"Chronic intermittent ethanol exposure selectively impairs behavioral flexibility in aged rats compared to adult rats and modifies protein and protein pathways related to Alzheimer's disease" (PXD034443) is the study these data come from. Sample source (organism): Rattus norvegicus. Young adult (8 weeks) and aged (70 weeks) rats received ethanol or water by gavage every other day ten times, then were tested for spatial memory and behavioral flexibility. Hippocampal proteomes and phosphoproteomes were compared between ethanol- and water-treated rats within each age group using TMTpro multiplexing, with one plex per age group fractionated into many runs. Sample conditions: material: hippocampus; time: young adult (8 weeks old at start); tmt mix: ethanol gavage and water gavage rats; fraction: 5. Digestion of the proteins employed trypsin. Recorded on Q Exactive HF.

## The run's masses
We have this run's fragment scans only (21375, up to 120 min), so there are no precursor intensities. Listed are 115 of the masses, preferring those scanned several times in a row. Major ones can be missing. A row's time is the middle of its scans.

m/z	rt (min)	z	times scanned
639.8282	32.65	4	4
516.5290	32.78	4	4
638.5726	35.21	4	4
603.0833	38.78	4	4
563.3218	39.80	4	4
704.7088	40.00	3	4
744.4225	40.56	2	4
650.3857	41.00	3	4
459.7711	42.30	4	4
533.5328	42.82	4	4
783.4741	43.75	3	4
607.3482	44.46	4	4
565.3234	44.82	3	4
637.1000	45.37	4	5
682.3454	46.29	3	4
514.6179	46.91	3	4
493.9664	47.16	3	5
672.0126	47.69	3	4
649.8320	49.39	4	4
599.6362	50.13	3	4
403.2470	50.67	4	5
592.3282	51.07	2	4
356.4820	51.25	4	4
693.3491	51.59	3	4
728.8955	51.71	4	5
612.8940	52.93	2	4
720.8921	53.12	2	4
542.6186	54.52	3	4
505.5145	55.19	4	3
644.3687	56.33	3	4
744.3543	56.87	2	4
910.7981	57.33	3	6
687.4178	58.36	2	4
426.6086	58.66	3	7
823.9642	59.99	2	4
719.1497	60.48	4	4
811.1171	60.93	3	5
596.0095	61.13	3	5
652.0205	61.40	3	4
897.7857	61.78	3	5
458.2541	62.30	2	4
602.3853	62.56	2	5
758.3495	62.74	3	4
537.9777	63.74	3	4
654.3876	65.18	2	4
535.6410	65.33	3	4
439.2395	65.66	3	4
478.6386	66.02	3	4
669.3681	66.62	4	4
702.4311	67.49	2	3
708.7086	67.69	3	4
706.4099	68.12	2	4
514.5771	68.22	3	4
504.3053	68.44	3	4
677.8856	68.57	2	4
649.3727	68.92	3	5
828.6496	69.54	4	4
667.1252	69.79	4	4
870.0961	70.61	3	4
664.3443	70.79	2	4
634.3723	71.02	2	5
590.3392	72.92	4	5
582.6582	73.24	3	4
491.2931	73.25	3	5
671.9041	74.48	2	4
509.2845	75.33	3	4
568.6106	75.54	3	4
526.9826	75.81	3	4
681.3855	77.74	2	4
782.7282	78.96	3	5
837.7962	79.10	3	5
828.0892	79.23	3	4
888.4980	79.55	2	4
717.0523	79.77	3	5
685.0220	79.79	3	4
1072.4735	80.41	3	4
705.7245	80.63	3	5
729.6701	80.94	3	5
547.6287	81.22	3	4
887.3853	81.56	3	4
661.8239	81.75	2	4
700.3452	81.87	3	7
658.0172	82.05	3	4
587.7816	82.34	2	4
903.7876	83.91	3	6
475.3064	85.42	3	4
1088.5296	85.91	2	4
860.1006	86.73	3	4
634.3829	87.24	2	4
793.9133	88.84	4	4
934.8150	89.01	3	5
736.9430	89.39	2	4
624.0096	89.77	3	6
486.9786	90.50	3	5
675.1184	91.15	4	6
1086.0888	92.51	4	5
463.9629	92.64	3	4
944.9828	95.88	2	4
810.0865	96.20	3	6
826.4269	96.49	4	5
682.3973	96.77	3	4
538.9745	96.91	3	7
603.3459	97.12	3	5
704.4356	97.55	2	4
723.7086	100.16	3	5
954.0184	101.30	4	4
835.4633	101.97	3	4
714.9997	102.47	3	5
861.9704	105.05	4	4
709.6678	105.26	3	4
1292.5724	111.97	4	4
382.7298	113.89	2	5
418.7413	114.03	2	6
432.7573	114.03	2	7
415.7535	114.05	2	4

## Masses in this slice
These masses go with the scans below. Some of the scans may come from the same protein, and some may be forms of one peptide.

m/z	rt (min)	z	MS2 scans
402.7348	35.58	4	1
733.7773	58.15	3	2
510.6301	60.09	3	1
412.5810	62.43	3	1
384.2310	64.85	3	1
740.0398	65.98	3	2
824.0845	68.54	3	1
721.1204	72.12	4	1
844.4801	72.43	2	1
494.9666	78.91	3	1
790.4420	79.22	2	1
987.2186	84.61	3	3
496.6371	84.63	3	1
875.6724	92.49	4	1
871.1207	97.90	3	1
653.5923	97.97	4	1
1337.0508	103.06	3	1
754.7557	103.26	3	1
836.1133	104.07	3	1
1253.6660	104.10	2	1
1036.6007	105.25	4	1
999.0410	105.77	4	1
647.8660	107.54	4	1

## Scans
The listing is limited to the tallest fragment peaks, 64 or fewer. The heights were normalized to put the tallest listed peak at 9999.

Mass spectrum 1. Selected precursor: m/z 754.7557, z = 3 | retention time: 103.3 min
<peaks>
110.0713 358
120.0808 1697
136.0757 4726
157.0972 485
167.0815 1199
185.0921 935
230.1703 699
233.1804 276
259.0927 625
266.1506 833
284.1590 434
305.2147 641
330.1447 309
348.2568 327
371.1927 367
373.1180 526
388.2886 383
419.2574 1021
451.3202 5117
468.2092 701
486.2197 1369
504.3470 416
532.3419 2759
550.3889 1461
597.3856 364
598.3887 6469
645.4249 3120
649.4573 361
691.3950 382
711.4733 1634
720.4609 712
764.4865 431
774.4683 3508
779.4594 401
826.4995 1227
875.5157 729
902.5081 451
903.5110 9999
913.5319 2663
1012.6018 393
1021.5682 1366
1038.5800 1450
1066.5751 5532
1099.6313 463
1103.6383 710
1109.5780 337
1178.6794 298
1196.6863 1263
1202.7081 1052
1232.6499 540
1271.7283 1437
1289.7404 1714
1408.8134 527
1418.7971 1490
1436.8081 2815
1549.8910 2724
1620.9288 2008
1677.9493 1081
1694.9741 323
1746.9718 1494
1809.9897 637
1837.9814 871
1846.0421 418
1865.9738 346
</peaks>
ID: [TMTpro]-NILEEYPSVSDIFK[TMTpro]
Est. probability: 99%
From: Sacsin (Sacs, D4A1D3)
Annotation: 903.5110 (b5), 598.3887 (y2), 1066.5751 (b6), 451.3202 (y1), 136.0757 (Y immonium), 774.4683 (b4), 645.4249 (b3), 532.3419 (b2), 913.5319 (y5), 120.0808 (F immonium), 711.4733 (y3), 1038.5800 (a6), 486.2197 (int(PSVSD)), 1196.6863 (y8), 826.4995 (y4), 167.0815 (int(PS-H2O)), 419.2574 (b1), 185.0921 (int(PS)), 266.1506 (int(PSV-H2O)), 875.5157 (a5), 305.2147 (tag ion), 259.0927 (int(EE)), 1232.6499 (b8-H2O), 157.0972 (int(PS-CO)), 1099.6313 (y7), 284.1590 (int(PSV)), 504.3470 (a2), 1012.6018 (y6), 371.1927 (int(PSVS)), 1178.6794 (y8-H2O)

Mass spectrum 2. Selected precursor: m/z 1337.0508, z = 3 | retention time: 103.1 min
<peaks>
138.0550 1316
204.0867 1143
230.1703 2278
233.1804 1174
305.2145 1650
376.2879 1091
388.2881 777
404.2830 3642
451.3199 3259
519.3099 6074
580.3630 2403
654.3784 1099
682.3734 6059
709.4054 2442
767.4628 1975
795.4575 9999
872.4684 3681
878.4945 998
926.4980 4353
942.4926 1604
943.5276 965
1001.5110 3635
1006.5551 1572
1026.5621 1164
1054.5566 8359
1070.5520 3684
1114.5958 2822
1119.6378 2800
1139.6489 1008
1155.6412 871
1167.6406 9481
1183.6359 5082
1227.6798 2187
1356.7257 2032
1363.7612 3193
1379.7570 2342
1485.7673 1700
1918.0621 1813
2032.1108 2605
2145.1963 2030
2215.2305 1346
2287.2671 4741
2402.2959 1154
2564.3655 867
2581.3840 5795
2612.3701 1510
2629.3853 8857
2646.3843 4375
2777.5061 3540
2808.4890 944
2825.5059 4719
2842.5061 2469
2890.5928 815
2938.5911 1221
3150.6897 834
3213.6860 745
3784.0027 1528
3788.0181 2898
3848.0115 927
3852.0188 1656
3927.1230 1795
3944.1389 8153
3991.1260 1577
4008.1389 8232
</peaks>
ID: [TMTpro]-VDYIMQLPVPM[Oxidation]DAALNK[TMTpro]EELLEYEEK[TMTpro]
Est. probability: 90%
Also possible: [TMTpro]-VDYIM[Oxidation]QLPVPMDAALNK[TMTpro]EELLEYEEK[TMTpro] - 10%
From: Ubiquitin carboxyl-terminal hydrolase (Usp5, A6ILL7)
Annotation under the best match: 795.4575 (b4), 1167.6406 (b7), 1054.5566 (b6), 519.3099 (b2), 682.3734 (b3), 2287.2671 (y14), 2646.3843 (y17), 926.4980 (b5), 872.4684 (y4), 404.2830 (b1), 1001.5110 (y5), 451.3199 (y1), 1363.7612 (b9), 1114.5958 (y6), 2032.1108 (y11), 2842.5061 (y19), 709.4054 (y3), 580.3630 (y2), 1227.6798 (y7), 1356.7257 (y8), 2145.1963 (y12), 767.4628 (a4), 1918.0621 (y10), 1485.7673 (y9), 305.2145 (tag ion), 1026.5621 (a6), 2402.2959 (y15), 654.3784 (a3), 376.2879 (a1), 1139.6489 (a7), 3150.6897 (y22-CH4SO)

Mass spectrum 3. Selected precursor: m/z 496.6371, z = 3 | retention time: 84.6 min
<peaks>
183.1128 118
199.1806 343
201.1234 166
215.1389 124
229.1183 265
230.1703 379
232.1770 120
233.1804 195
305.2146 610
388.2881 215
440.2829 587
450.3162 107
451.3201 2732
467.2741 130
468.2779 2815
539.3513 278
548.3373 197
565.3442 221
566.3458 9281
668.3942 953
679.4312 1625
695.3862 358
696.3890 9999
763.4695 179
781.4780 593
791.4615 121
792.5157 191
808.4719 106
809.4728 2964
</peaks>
ID: [TMTpro]-YVELLDK[TMTpro]
Est. probability: 99%
From: AP complex subunit sigma (Ap1s1_predicted, A6J051)
Annotation: 696.3890 (b3), 566.3458 (y2), 809.4728 (b4), 468.2779 (b1), 451.3201 (y1), 679.4312 (y3), 668.3942 (a3), 305.2146 (tag ion), 781.4780 (a4), 440.2829 (a1), 539.3513 (a2), 229.1183 (int(VE)), 548.3373 (y2-H2O), 792.5157 (y4), 201.1234 (int(VE-CO)), 791.4615 (b4-H2O)

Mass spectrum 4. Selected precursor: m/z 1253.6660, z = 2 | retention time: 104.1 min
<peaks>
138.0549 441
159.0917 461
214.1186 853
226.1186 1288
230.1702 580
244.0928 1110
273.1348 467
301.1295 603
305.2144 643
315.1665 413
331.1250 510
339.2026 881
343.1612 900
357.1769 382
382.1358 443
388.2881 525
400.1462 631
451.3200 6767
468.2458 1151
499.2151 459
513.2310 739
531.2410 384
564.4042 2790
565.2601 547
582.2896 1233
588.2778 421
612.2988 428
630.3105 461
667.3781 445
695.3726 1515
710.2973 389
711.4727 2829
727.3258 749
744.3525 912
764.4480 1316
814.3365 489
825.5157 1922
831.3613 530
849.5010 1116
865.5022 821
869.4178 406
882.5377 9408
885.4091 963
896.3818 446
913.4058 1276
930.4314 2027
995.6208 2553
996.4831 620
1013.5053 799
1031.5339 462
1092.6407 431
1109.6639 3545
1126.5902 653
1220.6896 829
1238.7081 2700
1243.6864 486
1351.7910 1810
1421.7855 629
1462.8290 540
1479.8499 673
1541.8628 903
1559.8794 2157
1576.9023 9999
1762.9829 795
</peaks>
ID: VNESSLNWPQLENIGNFIK[TMTpro]
Est. probability: 99%
From: Calponin-3 (Cnn3, P37397)
Annotation: 1576.9023 (y11), 882.5377 (y5), 451.3200 (y1), 1109.6639 (y7), 711.4727 (y3), 564.4042 (y2), 1238.7081 (y8), 995.6208 (y6), 1559.8794 (y11-NH3), 930.4314 (b8), 825.5157 (y4), 1351.7910 (y9), 695.3726 (int(PQLENI)), 226.1186 (int(PQ)), 913.4058 (b8-NH3), 582.2896 (int(PQLEN)), 468.2458 (int(PQLE)), 244.0928 (int(NE)), 744.3525 (b7), 343.1612 (b3), 339.2026 (int(PQL)), 214.1186 (b2), 1220.6896 (y8-H2O), 865.5022 (y5-NH3), 1762.9829 (y12), 727.3258 (b7-NH3), 1479.8499 (y10), 305.2144 (tag ion), 301.1295 (int(NW)), 1462.8290 (y10-NH3), 331.1250 (int(NES)), 273.1348 (int(NW-CO)), 630.3105 (b6), 159.0917 (W immonium), 499.2151 (b5-H2O), 1092.6407 (y7-NH3), 612.2988 (b6-H2O), 315.1665 (a3), 357.1769 (int(LEN))

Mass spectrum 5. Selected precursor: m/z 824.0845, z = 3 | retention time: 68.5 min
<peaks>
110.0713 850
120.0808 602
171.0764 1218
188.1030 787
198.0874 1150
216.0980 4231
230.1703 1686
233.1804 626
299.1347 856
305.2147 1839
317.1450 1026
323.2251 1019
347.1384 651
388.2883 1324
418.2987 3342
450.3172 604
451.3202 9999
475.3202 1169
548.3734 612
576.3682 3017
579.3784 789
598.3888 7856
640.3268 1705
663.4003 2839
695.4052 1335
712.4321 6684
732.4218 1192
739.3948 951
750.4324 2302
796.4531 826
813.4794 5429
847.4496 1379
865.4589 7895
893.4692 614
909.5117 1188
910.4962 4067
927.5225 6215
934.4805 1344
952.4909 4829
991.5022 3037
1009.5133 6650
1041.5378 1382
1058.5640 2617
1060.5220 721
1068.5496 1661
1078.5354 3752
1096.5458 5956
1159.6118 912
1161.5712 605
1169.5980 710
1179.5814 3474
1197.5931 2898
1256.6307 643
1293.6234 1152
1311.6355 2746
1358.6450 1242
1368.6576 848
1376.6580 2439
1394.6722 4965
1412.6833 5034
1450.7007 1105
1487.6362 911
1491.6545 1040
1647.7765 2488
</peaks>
ID: [TMTpro]-LGTSSDSGSTNTMNTNFK[TMTpro]
Est. probability: 99%
From: Nuclear pore complex protein Nup153 (Nup153, P49791)
Annotation: 451.3202 (y1), 865.4589 (b6), 598.3888 (y2), 712.4321 (y3), 1009.5133 (b8), 927.5225 (y5), 1096.5458 (b9), 813.4794 (y4), 1412.6833 (b12), 1394.6722 (b12-H2O), 952.4909 (b7), 216.0980 (int(TN)), 910.4962 (y5-NH3), 1078.5354 (b9-H2O), 1179.5814 (b10-H2O), 418.2987 (b1), 991.5022 (b8-H2O), 576.3682 (b3), 1197.5931 (b10), 663.4003 (b4), 1311.6355 (b11), 1058.5640 (y6), 750.4324 (b5), 305.2147 (tag ion), 1068.5496 (a9), 1041.5378 (y6-NH3), 847.4496 (b6-H2O), 934.4805 (b7-H2O), 695.4052 (y3-NH3), 732.4218 (b5-H2O), 909.5117 (y5-H2O), 475.3202 (b2), 1293.6234 (b11-H2O), 198.0874 (int(TN-H2O)), 317.1450 (int(TNT)), 1159.6118 (y7), 299.1347 (int(TNT-H2O)), 796.4531 (y4-NH3), 188.1030 (int(TN-CO)), 1169.5980 (a10), 347.1384 (int(NTM)), 1256.6307 (y8-NH3), 548.3734 (a3), 120.0808 (F immonium)

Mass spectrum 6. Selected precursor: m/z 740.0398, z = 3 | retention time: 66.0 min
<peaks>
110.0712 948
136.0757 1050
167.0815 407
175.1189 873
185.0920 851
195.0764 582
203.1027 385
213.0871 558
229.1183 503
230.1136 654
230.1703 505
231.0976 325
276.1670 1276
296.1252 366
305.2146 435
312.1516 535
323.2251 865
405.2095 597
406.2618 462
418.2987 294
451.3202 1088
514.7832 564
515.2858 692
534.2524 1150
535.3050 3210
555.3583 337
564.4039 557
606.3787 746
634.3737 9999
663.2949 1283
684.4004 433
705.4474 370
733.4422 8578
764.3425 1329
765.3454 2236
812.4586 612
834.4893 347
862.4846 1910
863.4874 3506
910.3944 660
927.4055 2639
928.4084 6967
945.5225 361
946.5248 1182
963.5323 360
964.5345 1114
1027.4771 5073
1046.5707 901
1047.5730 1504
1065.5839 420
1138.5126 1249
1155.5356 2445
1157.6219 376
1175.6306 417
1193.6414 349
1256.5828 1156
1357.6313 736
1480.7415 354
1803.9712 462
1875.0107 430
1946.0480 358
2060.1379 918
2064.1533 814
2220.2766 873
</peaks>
ID: [TMTpro]-TEVVETTQVYTEEETR
Est. probability: 99%
From: Plectin (Plec, P30427)
Annotation: 634.3737 (b3), 733.4422 (b4), 535.3050 (b2), 927.4055 (y7), 862.4846 (b5), 764.3425 (y6), 663.2949 (y5), 276.1670 (y2), 534.2524 (y4), 136.0757 (Y immonium), 1046.5707 (b7-H2O), 175.1189 (y1), 185.0920 (int(TT-H2O)), 606.3787 (a3), 230.1136 (int(TQ)), 405.2095 (y3), 213.0871 (int(ET-H2O)), 229.1183 (int(EV)), 406.2618 (b1), 305.2146 (tag ion), 203.1027 (int(TT)), 705.4474 (a4), 945.5225 (b6-H2O), 963.5323 (b6), 834.4893 (a5), 231.0976 (int(ET))

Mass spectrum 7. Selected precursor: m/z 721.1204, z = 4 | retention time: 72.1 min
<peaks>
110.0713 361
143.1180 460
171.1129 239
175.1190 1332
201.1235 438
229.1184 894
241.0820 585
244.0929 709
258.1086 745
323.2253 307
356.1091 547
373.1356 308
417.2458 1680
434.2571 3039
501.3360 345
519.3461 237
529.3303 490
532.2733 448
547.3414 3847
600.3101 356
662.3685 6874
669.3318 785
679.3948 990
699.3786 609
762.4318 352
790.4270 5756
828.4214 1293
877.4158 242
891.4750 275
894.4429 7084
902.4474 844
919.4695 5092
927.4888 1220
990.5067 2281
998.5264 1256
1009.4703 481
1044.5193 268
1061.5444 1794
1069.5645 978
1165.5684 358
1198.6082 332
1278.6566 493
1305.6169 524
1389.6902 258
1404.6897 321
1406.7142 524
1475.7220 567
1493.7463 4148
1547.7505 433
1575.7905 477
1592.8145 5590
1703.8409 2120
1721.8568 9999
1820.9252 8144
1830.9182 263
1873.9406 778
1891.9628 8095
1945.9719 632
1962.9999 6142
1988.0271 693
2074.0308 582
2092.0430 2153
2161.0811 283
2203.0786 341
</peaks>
ID: [TMTpro]-EIDQEAAVEVSQLRDPQHDLER
Est. probability: 99%
From: Cytochrome b-c1 complex subunit Rieske, mitochondrial (Uqcrfs1, P20788)
Annotation: 1721.8568 (y14), 1820.9252 (y15), 1891.9628 (y16), 894.4429 (y7), 662.3685 (b3), 1962.9999 (y17), 790.4270 (b4), 1592.8145 (y13), 919.4695 (b5), 1493.7463 (y12), 547.3414 (b2), 434.2571 (b1), 990.5067 (b6), 2092.0430 (y18), 1703.8409 (y14-H2O), 1061.5444 (b7), 417.2458 (y3), 175.1190 (y1), 229.1184 (int(ID)), 902.4474 (b5-NH3), 669.3318 (y5), 1873.9406 (y16-H2O), 258.1086 (int(QE)), 244.0929 (int(DQ)), 1988.0271 (b15), 1945.9719 (y17-NH3), 2074.0308 (y18-H2O), 1406.7142 (y11), 1278.6566 (y10), 529.3303 (b2-H2O), 1009.4703 (y8), 1575.7905 (y13-NH3), 143.1180 (int(AV-CO)), 532.2733 (y4), 201.1235 (int(ID-CO)), 110.0713 (H immonium), 1165.5684 (y9), 762.4318 (a4), 2203.0786 (y19-NH3), 373.1356 (int(DQE)), 891.4750 (a5), 1044.5193 (b7-NH3), 1389.6902 (y11-NH3), 877.4158 (y7-NH3), 171.1129 (int(AV)), 519.3461 (a2)

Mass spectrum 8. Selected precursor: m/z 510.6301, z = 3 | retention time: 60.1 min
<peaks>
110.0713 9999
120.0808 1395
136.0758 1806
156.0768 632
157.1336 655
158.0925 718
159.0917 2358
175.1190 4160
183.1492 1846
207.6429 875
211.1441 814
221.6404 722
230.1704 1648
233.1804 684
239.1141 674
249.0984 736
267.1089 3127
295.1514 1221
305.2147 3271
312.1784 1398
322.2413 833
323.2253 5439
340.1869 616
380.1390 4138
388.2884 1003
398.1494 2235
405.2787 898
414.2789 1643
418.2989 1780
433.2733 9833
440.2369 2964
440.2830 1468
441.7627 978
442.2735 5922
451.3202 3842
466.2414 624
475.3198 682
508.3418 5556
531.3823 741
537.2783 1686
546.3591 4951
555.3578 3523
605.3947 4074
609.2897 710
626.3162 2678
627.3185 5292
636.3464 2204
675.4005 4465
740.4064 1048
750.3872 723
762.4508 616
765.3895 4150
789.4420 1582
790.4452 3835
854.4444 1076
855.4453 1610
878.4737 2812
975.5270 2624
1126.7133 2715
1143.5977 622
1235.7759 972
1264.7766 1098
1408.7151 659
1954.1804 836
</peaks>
ID: [TMTpro]-HLPLEVAYQR
Est. probability: 99%
From: Plectin (Plec, P30427)
Annotation: 110.0713 (H immonium), 442.2735 (b1), 175.1190 (y1), 765.3895 (y6), 555.3578 (b2), 305.2147 (tag ion), 878.4737 (y7), 975.5270 (y8), 636.3464 (y5), 136.0758 (Y immonium), 537.2783 (y4), 414.2789 (a1), 221.6404 (b1++), 158.0925 (y1-NH3), 466.2414 (y3), 340.1869 (int(PLE))

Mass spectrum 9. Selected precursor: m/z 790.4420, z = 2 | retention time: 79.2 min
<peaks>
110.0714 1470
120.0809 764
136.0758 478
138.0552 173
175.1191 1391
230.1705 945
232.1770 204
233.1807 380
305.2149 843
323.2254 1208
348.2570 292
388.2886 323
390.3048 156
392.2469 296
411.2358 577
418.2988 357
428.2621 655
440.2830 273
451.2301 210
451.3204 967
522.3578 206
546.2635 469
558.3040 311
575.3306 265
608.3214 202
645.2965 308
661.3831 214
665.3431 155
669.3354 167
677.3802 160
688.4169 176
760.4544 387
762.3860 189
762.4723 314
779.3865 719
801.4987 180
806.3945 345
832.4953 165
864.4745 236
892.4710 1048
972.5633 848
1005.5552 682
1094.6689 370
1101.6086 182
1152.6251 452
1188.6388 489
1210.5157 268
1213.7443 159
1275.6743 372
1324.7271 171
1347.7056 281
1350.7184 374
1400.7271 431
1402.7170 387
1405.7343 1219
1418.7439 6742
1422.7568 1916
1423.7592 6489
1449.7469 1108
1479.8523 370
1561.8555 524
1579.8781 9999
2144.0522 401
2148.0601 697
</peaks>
ID: [TMTpro]-SSEGNLIFPGVR
Est. probability: 99%
From: Regulating synaptic membrane exocytosis protein 1 (Rims1, Q9JIR4) (or a close relative)
Annotation: 1579.8781 (precursor), 175.1191 (y1), 892.4710 (b6), 972.5633 (y9), 305.2149 (tag ion), 120.0809 (F immonium), 779.3865 (b5), 1005.5552 (b7), 428.2621 (y4), 411.2358 (y4-NH3), 1188.6388 (y11), 1152.6251 (b8), 558.3040 (y5-NH3), 392.2469 (b1), 575.3306 (y5), 864.4745 (a6), 608.3214 (b3), 1101.6086 (y10), 801.4987 (y7), 688.4169 (y6), 665.3431 (b4)

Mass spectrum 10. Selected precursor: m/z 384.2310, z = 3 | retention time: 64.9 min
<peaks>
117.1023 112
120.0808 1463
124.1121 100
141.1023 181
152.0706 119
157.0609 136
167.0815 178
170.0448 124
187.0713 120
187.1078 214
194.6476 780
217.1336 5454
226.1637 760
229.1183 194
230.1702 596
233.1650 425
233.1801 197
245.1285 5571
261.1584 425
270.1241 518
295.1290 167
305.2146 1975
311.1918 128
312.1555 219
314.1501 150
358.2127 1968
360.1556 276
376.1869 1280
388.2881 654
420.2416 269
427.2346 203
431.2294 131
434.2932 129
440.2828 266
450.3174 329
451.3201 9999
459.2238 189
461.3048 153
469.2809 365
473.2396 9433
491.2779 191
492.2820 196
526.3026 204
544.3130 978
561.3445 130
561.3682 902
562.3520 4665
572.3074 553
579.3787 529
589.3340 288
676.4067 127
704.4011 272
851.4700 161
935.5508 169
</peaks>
ID: [Acetyl]-APTLFQK[TMTpro]
Est. probability: 85%
From: Folliculin interacting protein 1 (Fnip1, A0A8I6A2V5)
Annotation: 451.3201 (y1), 562.3520 (y2-NH3), 305.2146 (tag ion), 120.0808 (F immonium), 544.3130 (a5), 561.3682 (y2-H2O), 226.1637 (y1++), 572.3074 (b5), 579.3787 (y2), 312.1555 (b3), 434.2932 (y1-NH3)

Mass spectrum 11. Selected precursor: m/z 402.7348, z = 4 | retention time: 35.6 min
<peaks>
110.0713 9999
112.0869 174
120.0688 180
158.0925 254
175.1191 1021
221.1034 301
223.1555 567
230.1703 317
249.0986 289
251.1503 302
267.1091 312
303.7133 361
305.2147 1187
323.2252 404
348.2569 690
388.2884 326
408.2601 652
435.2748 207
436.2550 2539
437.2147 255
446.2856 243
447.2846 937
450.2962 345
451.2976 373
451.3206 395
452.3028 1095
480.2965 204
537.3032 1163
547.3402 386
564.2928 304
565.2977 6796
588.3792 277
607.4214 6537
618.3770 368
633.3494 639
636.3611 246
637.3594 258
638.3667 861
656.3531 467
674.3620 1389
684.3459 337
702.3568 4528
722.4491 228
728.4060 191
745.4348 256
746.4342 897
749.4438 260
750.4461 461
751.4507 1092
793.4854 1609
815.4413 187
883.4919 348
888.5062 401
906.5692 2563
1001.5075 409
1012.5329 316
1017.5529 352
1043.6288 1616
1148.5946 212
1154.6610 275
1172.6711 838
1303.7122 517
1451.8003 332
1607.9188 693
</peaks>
ID: [TMTpro]-MEHIADK[TMTpro]R
Est. probability: 99%
From: ATP-sensitive inward rectifier potassium channel 10 (Kcnj10, P49655)
Annotation: 110.0713 (H immonium), 565.2977 (b2), 607.4214 (y2), 702.3568 (b3), 906.5692 (y5), 436.2550 (b1), 1043.6288 (y6), 793.4854 (y4), 674.3620 (a3), 305.2147 (tag ion), 537.3032 (a2), 175.1191 (y1), 1172.6711 (y7), 1607.9188 (precursor), 408.2601 (a1), 223.1555 (int(HI-CO)), 1001.5075 (b6), 684.3459 (b3-H2O), 267.1091 (int(EH)), 251.1503 (int(HI)), 249.0986 (int(EH-H2O)), 1154.6610 (y7-H2O), 437.2147 (int(HIAD)), 158.0925 (y1-NH3), 722.4491 (y3), 815.4413 (b4), 112.0869 (R-NH3 immonium)

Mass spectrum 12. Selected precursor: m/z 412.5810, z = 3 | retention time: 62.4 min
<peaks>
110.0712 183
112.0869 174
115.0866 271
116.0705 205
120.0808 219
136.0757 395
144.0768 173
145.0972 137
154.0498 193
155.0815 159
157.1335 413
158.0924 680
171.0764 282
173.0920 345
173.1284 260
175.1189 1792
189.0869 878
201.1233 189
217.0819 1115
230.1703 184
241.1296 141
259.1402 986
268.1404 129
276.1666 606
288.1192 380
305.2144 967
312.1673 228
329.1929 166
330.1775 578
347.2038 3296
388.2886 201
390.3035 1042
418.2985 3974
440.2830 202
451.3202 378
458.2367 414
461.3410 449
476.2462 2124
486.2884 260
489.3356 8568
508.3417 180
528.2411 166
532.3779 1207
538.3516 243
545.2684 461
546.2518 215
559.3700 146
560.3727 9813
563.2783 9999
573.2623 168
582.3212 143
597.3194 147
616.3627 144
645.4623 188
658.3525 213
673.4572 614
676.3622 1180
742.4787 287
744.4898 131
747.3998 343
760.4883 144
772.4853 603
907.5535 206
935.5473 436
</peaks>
ID: [TMTpro]-LAAISEATR
Est. probability: 99%
From: Plectin (Plec, P30427)
Annotation: 563.2783 (y5), 560.3727 (b3), 489.3356 (b2), 418.2985 (b1), 347.2038 (y3), 476.2462 (y4), 175.1189 (y1), 532.3779 (a3), 676.3622 (y6), 217.0819 (int(SE)), 390.3035 (a1), 259.1402 (y2-NH3), 305.2144 (tag ion), 189.0869 (int(SE-CO)), 158.0924 (y1-NH3), 673.4572 (b4), 276.1666 (y2), 330.1775 (y3-NH3), 545.2684 (y5-H2O), 461.3410 (a2), 458.2367 (y4-H2O), 288.1192 (int(SEA)), 173.0920 (int(AT)), 747.3998 (y7), 742.4787 (b5-H2O), 173.1284 (int(IS-CO)), 546.2518 (y5-NH3), 658.3525 (y6-H2O), 201.1233 (int(IS)), 645.4623 (a4), 112.0869 (R-NH3 immonium), 329.1929 (y3-H2O), 155.0815 (int(AT-H2O)), 760.4883 (b5), 145.0972 (int(AT-CO))

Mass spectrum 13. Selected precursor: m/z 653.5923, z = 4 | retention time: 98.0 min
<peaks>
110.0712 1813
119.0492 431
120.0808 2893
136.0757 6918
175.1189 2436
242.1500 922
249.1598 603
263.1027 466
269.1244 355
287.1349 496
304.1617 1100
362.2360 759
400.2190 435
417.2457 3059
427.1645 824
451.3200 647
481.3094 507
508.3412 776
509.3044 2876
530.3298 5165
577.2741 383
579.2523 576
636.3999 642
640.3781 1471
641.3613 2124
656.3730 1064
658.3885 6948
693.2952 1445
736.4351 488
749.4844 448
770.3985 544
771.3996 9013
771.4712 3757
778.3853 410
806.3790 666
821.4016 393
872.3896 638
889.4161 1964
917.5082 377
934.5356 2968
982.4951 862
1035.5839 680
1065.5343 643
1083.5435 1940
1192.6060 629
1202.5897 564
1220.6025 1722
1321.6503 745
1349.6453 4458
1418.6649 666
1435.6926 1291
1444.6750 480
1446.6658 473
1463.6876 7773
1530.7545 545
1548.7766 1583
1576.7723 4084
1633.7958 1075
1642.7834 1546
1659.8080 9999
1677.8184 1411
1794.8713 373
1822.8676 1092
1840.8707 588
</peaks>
ID: [TMTpro]-GFFDPNTHENLTYLQLLER
Est. probability: 99%
From: Plectin (Plec, P30427)
Annotation: 1659.8080 (b12-H2O), 771.3996 (b4), 1463.6876 (b10), 658.3885 (y5), 136.0757 (Y immonium), 530.3298 (y4), 1349.6453 (b9), 1576.7723 (b11), 771.4712 (y6), 417.2457 (y3), 934.5356 (y7), 120.0808 (F immonium), 509.3044 (b2), 175.1189 (y1), 641.3613 (y5-NH3), 1083.5435 (b7), 110.0712 (H immonium), 1220.6025 (b8), 1548.7766 (a11), 640.3781 (y5-H2O), 693.2952 (int(PNTHEN)), 1677.8184 (b12), 1435.6926 (a10), 304.1617 (y2), 1822.8676 (b13-H2O), 656.3730 (b3), 242.1500 (int(LQ)), 982.4951 (b6), 362.2360 (b1), 1321.6503 (a9), 1035.5839 (y8), 1065.5343 (b7-H2O), 1192.6060 (a8), 1840.8707 (b13), 579.2523 (int(PNTHE)), 1202.5897 (b8-H2O), 481.3094 (a2), 287.1349 (y2-NH3), 1446.6658 (b10-NH3), 263.1027 (int(FD)), 400.2190 (y3-NH3), 917.5082 (y7-NH3)

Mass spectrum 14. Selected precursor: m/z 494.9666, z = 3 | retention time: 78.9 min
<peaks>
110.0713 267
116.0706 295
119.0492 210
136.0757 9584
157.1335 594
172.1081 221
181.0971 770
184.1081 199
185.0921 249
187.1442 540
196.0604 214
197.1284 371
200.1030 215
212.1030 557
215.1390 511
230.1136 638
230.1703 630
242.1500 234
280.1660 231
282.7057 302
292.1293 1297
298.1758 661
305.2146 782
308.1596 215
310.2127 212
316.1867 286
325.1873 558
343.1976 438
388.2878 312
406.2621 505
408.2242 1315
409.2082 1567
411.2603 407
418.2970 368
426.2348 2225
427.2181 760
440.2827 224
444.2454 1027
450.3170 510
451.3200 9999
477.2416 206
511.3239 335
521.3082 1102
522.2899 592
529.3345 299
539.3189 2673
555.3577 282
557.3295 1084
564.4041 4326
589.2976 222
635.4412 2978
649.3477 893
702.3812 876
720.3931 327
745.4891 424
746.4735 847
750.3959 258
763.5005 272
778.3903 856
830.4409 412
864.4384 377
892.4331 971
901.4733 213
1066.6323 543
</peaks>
ID: QTLTIYQALK[TMTpro]
Est. probability: 99%
From: Plectin (Plec, P30427)
Annotation: 451.3200 (y1), 136.0757 (Y immonium), 564.4041 (y2), 635.4412 (y3), 539.3189 (b5-H2O), 426.2348 (b4-H2O), 292.1293 (int(YQ)), 557.3295 (b5), 444.2454 (b4), 702.3812 (b6-H2O), 746.4735 (y4-NH3), 305.2146 (tag ion), 427.2181 (b4-NH3), 298.1758 (int(TLT-H2O)), 230.1136 (b2), 325.1873 (b3-H2O), 212.1030 (b2-H2O), 187.1442 (int(TL-CO)), 215.1390 (int(TL)), 343.1976 (b3), 745.4891 (y4-H2O), 830.4409 (b7-H2O), 197.1284 (int(TL-H2O)), 720.3931 (b6), 282.7057 (y2++), 529.3345 (a5), 316.1867 (int(TLT)), 763.5005 (y4), 172.1081 (int(QA-CO)), 200.1030 (int(QA)), 901.4733 (b8-H2O)

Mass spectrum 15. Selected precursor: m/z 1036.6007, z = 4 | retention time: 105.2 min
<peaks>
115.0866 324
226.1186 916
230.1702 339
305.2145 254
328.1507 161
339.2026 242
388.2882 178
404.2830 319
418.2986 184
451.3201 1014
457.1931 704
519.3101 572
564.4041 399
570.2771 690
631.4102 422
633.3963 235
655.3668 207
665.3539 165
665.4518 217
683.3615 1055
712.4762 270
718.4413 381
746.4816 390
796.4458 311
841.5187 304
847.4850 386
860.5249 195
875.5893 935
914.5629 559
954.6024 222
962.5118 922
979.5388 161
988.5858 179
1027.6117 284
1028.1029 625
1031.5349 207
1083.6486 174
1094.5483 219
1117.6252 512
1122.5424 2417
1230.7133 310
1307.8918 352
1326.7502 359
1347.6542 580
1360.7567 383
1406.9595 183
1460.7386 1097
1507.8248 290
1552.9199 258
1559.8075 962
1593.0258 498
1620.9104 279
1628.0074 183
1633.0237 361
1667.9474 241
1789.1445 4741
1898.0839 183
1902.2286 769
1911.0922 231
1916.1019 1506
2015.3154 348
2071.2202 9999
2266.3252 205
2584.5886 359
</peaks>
ID: [TMTpro]-INVSEDC[Carbamidomethyl]PQLVPTEEILIPVGEVK[TMTpro]PITLK[TMTpro]
Est. probability: 99%
From: Plexin-A2 (Plxna2, D3ZWP6)
Annotation: 1789.1445 (y11), 1122.5424 (b7), 1460.7386 (b10), 683.3615 (int(PTEEIL)), 451.3201 (y1), 1559.8075 (b11), 875.5893 (y5), 962.5118 (b6), 1902.2286 (y12), 457.1931 (int(PTEE)), 570.2771 (int(PTEEI)), 1347.6542 (b9), 914.5629 (int(PVGEVK[TMTpro])), 1593.0258 (y9), 631.4102 (b3), 564.4041 (y2), 847.4850 (b5), 718.4413 (b4), 2584.5886 (y18), 1307.8918 (y6), 2015.3154 (y13), 305.2145 (tag ion), 339.2026 (int(PQL)), 1094.5483 (a7), 665.4518 (y3), 418.2986 (b1), 1406.9595 (y7), 328.1507 (int(PTE))

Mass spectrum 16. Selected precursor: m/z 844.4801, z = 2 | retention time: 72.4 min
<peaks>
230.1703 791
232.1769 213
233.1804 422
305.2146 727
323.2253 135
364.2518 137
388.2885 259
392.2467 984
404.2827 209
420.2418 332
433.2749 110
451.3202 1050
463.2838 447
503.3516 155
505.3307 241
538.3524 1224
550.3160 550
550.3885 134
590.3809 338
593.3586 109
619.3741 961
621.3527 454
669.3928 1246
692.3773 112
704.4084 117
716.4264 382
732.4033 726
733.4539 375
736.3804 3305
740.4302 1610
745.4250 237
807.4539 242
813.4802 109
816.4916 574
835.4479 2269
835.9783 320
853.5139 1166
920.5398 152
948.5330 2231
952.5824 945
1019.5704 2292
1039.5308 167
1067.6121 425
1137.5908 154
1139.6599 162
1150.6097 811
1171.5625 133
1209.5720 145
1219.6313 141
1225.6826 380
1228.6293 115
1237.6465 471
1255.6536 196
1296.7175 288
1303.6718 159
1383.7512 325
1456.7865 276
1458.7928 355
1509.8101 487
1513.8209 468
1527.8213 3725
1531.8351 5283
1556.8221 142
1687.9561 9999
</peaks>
ID: [TMTpro]-SASADVLAMSK[TMTpro]
Est. probability: 99%
From: Cytochrome b-c1 complex subunit Rieske, mitochondrial (Uqcrfs1, P20788)
Annotation: 1687.9561 (precursor), 736.3804 (b5), 1019.5704 (b8), 835.4479 (b6), 948.5330 (b7), 740.4302 (y4), 669.3928 (y3), 538.3524 (y2), 853.5139 (y5), 451.3202 (y1), 392.2467 (b1), 952.5824 (y6), 1150.6097 (b9), 305.2146 (tag ion), 550.3160 (b3), 1237.6465 (b10), 621.3527 (b4), 463.2838 (b2), 1067.6121 (y7), 1225.6826 (y9), 1296.7175 (y10), 807.4539 (a6), 920.5398 (a7), 1219.6313 (b10-H2O), 364.2518 (a1), 593.3586 (a4)

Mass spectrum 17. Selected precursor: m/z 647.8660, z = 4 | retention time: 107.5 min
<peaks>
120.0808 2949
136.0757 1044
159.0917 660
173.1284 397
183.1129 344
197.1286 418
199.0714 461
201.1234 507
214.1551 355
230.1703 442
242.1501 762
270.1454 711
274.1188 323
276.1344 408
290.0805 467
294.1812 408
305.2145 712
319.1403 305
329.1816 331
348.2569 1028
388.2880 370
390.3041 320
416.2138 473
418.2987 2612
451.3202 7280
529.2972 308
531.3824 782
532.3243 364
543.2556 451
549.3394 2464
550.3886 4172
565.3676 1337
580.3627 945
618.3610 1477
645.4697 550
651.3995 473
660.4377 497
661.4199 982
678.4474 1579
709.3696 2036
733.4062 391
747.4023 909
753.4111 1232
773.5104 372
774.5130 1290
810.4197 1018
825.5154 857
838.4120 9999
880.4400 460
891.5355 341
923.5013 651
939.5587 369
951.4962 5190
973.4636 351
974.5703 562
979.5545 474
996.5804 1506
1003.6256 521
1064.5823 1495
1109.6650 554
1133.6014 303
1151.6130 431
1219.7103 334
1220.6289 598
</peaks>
ID: [TMTpro]-IMC[Carbamidomethyl]EILSSLQIGNFQVK[TMTpro]
Est. probability: 99%
From: Histidine--tRNA ligase, cytoplasmic (Hars1, Q4QQV4)
Annotation: 838.4120 (b4), 451.3202 (y1), 951.4962 (b5), 550.3886 (y2), 120.0808 (F immonium), 418.2987 (b1), 549.3394 (b2), 709.3696 (b3), 678.4474 (y3), 996.5804 (y6), 1064.5823 (b6), 810.4197 (a4), 661.4199 (y3-NH3), 825.5154 (y4), 242.1501 (int(LQ)), 305.2145 (tag ion), 923.5013 (a5), 1220.6289 (b8-H2O), 1109.6650 (y7), 201.1234 (int(LS)), 660.4377 (y3-H2O), 979.5545 (y6-NH3), 416.2138 (int(SSLQ)), 290.0805 (int(C[Carbamidomethyl]E)), 1151.6130 (b7), 276.1344 (int(FQ)), 173.1284 (int(LS-CO)), 939.5587 (y5), 214.1551 (int(LQ-CO)), 183.1129 (int(LS-H2O)), 329.1816 (int(SLQ)), 390.3041 (a1), 319.1403 (int(GNF)), 1133.6014 (b7-H2O)

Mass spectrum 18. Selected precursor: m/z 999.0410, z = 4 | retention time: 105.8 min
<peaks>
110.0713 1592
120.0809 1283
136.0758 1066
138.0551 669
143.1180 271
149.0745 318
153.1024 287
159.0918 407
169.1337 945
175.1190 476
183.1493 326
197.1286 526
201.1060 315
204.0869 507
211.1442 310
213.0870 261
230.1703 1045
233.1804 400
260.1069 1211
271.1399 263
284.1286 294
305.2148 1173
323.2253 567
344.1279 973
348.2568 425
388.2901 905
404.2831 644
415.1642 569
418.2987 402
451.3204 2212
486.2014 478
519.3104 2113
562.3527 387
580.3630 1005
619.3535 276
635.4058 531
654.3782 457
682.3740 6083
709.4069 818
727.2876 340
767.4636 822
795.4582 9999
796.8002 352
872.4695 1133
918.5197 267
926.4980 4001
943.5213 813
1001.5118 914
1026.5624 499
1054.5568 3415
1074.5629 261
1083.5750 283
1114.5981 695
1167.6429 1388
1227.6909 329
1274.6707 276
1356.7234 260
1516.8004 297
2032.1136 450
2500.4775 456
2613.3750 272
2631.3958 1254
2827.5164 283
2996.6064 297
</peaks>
Against scan 2, the neutral mass is about 16.00 Da lighter. The peaks in common include that scan's y2, y3, y4, y5, y6, y7, y8 and y11.
ID: [TMTpro]-VDYIMQLPVPMDAALNK[TMTpro]EELLEYEEK[TMTpro]
Est. probability: 99%
From: Ubiquitin carboxyl-terminal hydrolase (Usp5, A6ILL7)
Annotation: 795.4582 (b4), 682.3740 (b3), 926.4980 (b5), 1054.5568 (b6), 451.3204 (y1), 519.3104 (b2), 1167.6429 (b7), 260.1069 (int(MQ)), 305.2148 (tag ion), 872.4695 (y4), 136.0758 (Y immonium), 580.3630 (y2), 344.1279 (int(PMD)), 169.1337 (int(PV-CO)), 1001.5118 (y5), 767.4636 (a4), 709.4069 (y3), 1114.5981 (y6), 404.2831 (b1), 415.1642 (int(PMDA)), 197.1286 (int(PV)), 1026.5624 (a6), 486.2014 (int(PMDAA)), 654.3782 (a3), 2032.1136 (y11), 562.3527 (y2-H2O), 1227.6909 (y7), 183.1493 (int(LP-CO)), 211.1442 (int(LP)), 2613.3750 (y17-NH3), 1356.7234 (y8)

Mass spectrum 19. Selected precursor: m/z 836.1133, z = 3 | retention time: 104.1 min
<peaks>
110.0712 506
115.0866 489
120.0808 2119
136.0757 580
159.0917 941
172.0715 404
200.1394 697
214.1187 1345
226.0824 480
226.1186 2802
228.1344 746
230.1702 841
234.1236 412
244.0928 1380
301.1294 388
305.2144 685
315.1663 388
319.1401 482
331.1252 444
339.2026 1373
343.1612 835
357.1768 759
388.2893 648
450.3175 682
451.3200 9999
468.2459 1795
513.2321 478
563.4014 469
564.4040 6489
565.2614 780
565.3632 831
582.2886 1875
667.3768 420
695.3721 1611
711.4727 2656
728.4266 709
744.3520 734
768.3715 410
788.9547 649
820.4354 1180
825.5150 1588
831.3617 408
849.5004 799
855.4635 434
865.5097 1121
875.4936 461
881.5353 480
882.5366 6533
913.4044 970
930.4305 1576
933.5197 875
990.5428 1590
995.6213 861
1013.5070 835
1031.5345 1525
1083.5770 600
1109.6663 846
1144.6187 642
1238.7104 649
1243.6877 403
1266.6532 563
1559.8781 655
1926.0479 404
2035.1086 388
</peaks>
The same neutral mass as scan 4, in a different charge state and at about the same time. Recurring here: scan 4's y1, y2, y3, y4, y5, y6, y7 and y8.
ID: VNESSLNWPQLENIGNFIK[TMTpro]
Est. probability: 99%
From: Calponin-3 (Cnn3, P37397)
Annotation: 451.3200 (y1), 882.5366 (y5), 564.4040 (y2), 226.1186 (int(PQ)), 711.4727 (y3), 120.0808 (F immonium), 582.2886 (int(PQLEN)), 468.2459 (int(PQLE)), 695.3721 (int(PQLENI)), 825.5150 (y4), 930.4305 (b8), 244.0928 (int(NE)), 339.2026 (int(PQL)), 214.1187 (b2), 865.5097 (y5-NH3), 913.4044 (b8-NH3), 159.0917 (W immonium), 995.6213 (y6), 1109.6663 (y7), 343.1612 (b3), 357.1768 (int(LEN)), 228.1344 (int(LN)), 744.3520 (b7), 200.1394 (int(LN-CO)), 305.2144 (tag ion), 1559.8781 (y11-NH3), 788.9547 (y11++), 1238.7104 (y8), 319.1401 (int(GNF)), 226.0824 (int(NE-H2O)), 331.1252 (int(NES)), 172.0715 (int(GN)), 315.1663 (a3), 301.1294 (int(NW))

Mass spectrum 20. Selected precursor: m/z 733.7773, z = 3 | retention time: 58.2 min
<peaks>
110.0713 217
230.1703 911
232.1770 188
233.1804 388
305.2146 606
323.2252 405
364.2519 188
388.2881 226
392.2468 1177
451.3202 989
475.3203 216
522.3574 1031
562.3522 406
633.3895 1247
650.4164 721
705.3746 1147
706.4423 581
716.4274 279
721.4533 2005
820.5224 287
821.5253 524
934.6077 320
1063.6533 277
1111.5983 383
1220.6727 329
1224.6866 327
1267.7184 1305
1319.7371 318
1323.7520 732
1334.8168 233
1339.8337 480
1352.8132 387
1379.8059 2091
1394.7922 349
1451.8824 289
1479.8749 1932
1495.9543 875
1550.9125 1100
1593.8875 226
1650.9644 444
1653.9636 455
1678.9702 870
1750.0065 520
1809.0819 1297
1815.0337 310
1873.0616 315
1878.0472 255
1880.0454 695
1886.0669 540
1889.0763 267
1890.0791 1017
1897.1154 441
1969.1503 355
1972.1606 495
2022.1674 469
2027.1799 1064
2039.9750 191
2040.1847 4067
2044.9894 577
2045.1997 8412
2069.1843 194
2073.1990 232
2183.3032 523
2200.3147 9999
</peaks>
ID: [TMTpro]-SPTDK[TMTpro]ELVAQAK[TMTpro]
Est. probability: 99%
From: Bcl-2-related ovarian killer protein (Bok, Q792S6)
Annotation: 1379.8059 (b7), 721.4533 (y4), 633.3895 (y3-NH3), 392.2468 (b1), 705.3746 (b4), 522.3574 (y2), 451.3202 (y1), 650.4164 (y3), 305.2146 (tag ion), 562.3522 (a3), 820.5224 (y5), 364.2519 (a1)

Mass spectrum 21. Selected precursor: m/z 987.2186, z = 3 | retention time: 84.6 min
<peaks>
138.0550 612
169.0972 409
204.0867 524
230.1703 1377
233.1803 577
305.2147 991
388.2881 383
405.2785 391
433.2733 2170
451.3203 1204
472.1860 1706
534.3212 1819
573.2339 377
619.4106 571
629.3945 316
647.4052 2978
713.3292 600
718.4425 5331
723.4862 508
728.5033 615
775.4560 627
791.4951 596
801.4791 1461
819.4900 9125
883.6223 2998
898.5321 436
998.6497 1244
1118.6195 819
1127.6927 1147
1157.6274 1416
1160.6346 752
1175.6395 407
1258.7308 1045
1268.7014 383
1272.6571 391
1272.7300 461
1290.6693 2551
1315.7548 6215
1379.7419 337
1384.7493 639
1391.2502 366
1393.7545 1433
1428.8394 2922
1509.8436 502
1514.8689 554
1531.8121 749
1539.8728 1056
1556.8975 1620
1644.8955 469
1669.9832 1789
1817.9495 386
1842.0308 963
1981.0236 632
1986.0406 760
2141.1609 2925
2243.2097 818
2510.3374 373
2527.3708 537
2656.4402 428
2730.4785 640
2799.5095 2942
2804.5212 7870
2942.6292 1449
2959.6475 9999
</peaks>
ID: [TMTpro]-QTLATPAMGDIQIGMEDK[TMTpro]K[TMTpro]
Est. probability: 99%
From: Regulating synaptic membrane exocytosis protein 1 (Rims1, Q9JIR4)
Annotation: 2959.6475 (precursor), 819.4900 (b5), 1315.7548 (y6), 718.4425 (b4), 883.6223 (y2), 647.4052 (b3), 2141.1609 (y14), 1428.8394 (y7), 1290.6693 (b10), 433.2733 (b1), 534.3212 (b2), 1669.9832 (y9), 472.1860 (int(PAMGD)), 1556.8975 (y8), 801.4791 (b5-H2O), 1157.6274 (b9-H2O), 998.6497 (y3), 451.3203 (y1), 1127.6927 (y4), 1539.8728 (y8-NH3), 1258.7308 (y5), 305.2147 (tag ion), 1842.0308 (y11), 1118.6195 (b8), 1531.8121 (b12), 791.4951 (a5), 619.4106 (a3), 2527.3708 (y18), 1644.8955 (b13), 898.5321 (b6-H2O), 169.0972 (int(PA)), 1175.6395 (b9), 1272.6571 (b10-H2O), 405.2785 (a1), 2510.3374 (y18-NH3), 629.3945 (b3-H2O)

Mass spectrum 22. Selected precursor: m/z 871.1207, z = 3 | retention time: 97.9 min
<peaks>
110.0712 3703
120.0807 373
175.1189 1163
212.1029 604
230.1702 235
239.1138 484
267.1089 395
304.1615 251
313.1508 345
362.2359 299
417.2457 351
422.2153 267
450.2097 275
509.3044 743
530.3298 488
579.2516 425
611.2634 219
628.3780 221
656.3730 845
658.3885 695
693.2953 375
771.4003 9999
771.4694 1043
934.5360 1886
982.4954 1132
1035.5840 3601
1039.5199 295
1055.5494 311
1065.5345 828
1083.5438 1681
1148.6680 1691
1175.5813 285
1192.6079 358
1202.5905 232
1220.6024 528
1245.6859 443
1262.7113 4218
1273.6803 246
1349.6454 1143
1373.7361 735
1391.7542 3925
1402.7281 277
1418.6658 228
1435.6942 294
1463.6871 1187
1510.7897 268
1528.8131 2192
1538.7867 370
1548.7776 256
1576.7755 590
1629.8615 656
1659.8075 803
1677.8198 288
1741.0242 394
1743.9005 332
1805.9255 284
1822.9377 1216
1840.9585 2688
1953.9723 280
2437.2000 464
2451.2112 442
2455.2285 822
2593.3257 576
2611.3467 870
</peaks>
Same neutral mass as scan 13, at another charge and at about the same time. The peaks in common include that scan's y1, y2, y3, y4, y5, y6, y7 and y8.
ID: [TMTpro]-GFFDPNTHENLTYLQLLER
Est. probability: 99%
From: Plectin (Plec, P30427)
Annotation: 771.4003 (b4), 1262.7113 (y10), 1391.7542 (y11), 110.0712 (H immonium), 1035.5840 (y8), 1840.9585 (y15), 1528.8131 (y12), 934.5360 (y7), 1148.6680 (y9), 1083.5438 (b7), 1822.9377 (y15-H2O), 1463.6871 (b10), 175.1189 (y1), 1349.6454 (b9), 982.4954 (b6), 771.4694 (y6), 2611.3467 (precursor), 656.3730 (b3), 1065.5345 (b7-H2O), 1659.8075 (b12-H2O), 509.3044 (b2), 1373.7361 (y11-H2O), 658.3885 (y5), 1629.8615 (y13), 212.1029 (int(PN)), 1576.7755 (b11), 1220.6024 (b8), 530.3298 (y4), 239.1138 (int(TH)), 1245.6859 (y10-NH3), 579.2516 (int(PNTHE)), 267.1089 (int(HE)), 693.2953 (int(PNTHEN)), 120.0807 (F immonium), 1192.6079 (a8), 417.2457 (y3), 313.1508 (int(PNT)), 1743.9005 (y14), 1055.5494 (a7), 362.2359 (b1), 1435.6942 (a10), 1677.8198 (b12), 1953.9723 (b14), 450.2097 (int(PNTH)), 1510.7897 (y12-H2O), 1548.7776 (a11), 304.1615 (y2), 1202.5905 (b8-H2O), 628.3780 (a3)

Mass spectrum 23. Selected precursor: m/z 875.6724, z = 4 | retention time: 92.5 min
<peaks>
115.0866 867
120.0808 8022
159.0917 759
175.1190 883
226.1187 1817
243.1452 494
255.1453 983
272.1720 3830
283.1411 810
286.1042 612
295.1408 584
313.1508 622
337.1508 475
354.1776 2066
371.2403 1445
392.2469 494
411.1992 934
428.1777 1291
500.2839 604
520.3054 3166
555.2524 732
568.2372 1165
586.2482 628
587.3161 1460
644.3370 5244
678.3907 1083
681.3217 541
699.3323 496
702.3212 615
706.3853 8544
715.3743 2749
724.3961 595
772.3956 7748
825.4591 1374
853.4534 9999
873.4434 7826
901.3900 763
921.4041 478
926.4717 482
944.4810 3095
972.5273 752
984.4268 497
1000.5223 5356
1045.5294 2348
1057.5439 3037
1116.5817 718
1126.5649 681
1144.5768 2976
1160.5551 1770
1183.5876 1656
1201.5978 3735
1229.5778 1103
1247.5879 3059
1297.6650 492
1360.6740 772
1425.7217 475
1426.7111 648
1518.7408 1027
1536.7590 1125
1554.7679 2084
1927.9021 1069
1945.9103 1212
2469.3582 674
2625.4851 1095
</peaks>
ID: [TMTpro]-SGAWFFGSGPQQPSQDGTLSDTATGAGSEVPR
Est. probability: 99%
From: Regulating synaptic membrane exocytosis protein 1 (Rims1, Q9JIR4)
Annotation: 853.4534 (b5), 706.3853 (b4), 120.0808 (F immonium), 873.4434 (y9), 772.3956 (y8), 1000.5223 (b6), 644.3370 (y6), 272.1720 (y2), 1201.5978 (b9), 520.3054 (b3), 944.4810 (y10), 1247.5879 (y13), 1057.5439 (b7), 1144.5768 (b8), 715.3743 (y7), 1045.5294 (y11), 1554.7679 (b12), 354.1776 (int(PQQ)), 226.1187 (int(PQ)), 1160.5551 (y12), 1183.5876 (b9-H2O), 587.3161 (y5), 371.2403 (y3), 825.4591 (a5), 428.1777 (int(PSQD)), 1945.9103 (y20), 1536.7590 (b12-H2O), 1229.5778 (y13-H2O), 678.3907 (a4), 1927.9021 (y20-H2O), 1518.7408 (y16), 255.1453 (y2-NH3), 411.1992 (int(GPQQ)), 175.1190 (y1), 283.1411 (int(GPQ)), 1360.6740 (y14), 159.0917 (W immonium), 972.5273 (a6), 1116.5817 (a8), 1126.5649 (b8-H2O), 1426.7111 (b11), 586.2482 (int(PSQDGT)), 313.1508 (int(QPS)), 500.2839 (y4), 295.1408 (int(QPS-H2O)), 392.2469 (b1), 926.4717 (y10-H2O)

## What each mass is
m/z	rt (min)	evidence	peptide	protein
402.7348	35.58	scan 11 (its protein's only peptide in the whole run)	[TMTpro]-MEHIADK[TMTpro]R	Kcnj10 (rests on one peptide)
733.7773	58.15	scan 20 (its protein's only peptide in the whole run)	[TMTpro]-SPTDK[TMTpro]ELVAQAK[TMTpro]	Bok (rests on one peptide)
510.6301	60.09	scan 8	[TMTpro]-HLPLEVAYQR	Plec
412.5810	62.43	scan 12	[TMTpro]-LAAISEATR	Plec
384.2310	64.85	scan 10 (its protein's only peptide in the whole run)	[Acetyl]-APTLFQK[TMTpro]	Fnip1 (rests on one peptide)
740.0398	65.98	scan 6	[TMTpro]-TEVVETTQVYTEEETR	Plec
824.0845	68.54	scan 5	[TMTpro]-LGTSSDSGSTNTMNTNFK[TMTpro]	Nup153
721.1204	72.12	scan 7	[TMTpro]-EIDQEAAVEVSQLRDPQHDLER	Uqcrfs1
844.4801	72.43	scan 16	[TMTpro]-SASADVLAMSK[TMTpro]	Uqcrfs1
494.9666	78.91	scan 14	QTLTIYQALK[TMTpro]	Plec
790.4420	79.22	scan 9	[TMTpro]-SSEGNLIFPGVR	Rims1 (or a close relative)
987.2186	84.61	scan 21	[TMTpro]-QTLATPAMGDIQIGMEDK[TMTpro]K[TMTpro]	Rims1
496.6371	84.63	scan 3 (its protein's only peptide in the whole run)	[TMTpro]-YVELLDK[TMTpro]	AP complex subunit sigma (A6J051) (rests on one peptide)
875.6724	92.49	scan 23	[TMTpro]-SGAWFFGSGPQQPSQDGTLSDTATGAGSEVPR	Rims1
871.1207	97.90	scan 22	[TMTpro]-GFFDPNTHENLTYLQLLER	Plec
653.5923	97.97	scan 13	[TMTpro]-GFFDPNTHENLTYLQLLER	Plec
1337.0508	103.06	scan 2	[TMTpro]-VDYIMQLPVPM[Oxidation]DAALNK[TMTpro]EELLEYEEK[TMTpro] (site uncertain)	Usp5
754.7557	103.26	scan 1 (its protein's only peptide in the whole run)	[TMTpro]-NILEEYPSVSDIFK[TMTpro]	Sacs (rests on one peptide)
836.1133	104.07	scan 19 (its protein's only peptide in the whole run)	VNESSLNWPQLENIGNFIK[TMTpro]	Cnn3 (rests on one peptide)
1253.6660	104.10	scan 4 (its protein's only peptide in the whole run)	VNESSLNWPQLENIGNFIK[TMTpro]	Cnn3 (rests on one peptide)
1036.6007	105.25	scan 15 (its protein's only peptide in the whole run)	[TMTpro]-INVSEDC[Carbamidomethyl]PQLVPTEEILIPVGEVK[TMTpro]PITLK[TMTpro]	Plxna2 (rests on one peptide)
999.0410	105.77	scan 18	[TMTpro]-VDYIMQLPVPMDAALNK[TMTpro]EELLEYEEK[TMTpro]	Usp5
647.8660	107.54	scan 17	[TMTpro]-IMC[Carbamidomethyl]EILSSLQIGNFQVK[TMTpro]	Hars1

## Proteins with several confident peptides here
- Scans 6, 8, 12, 13, 14 and 22: 5 peptides of Plectin (Plec, P30427). These scans cover residues 1979-1987, 2992-3010, 3689-3704, 3842-3851 and 3957-3966 of its 4687 residues.
- Scans 7 and 16: 2 peptides of Cytochrome b-c1 complex subunit Rieske, mitochondrial (Uqcrfs1, P20788). These scans cover residues 141-151 and 183-204 of its 274 residues.
- Scans 9, 21 and 23: 3 peptides of Regulating synaptic membrane exocytosis protein 1 (Rims1, Q9JIR4). These scans cover residues 198-229, 1421-1432 and 1455-1473 of its 1615 residues. 1 of the peptides could also come from a close relative.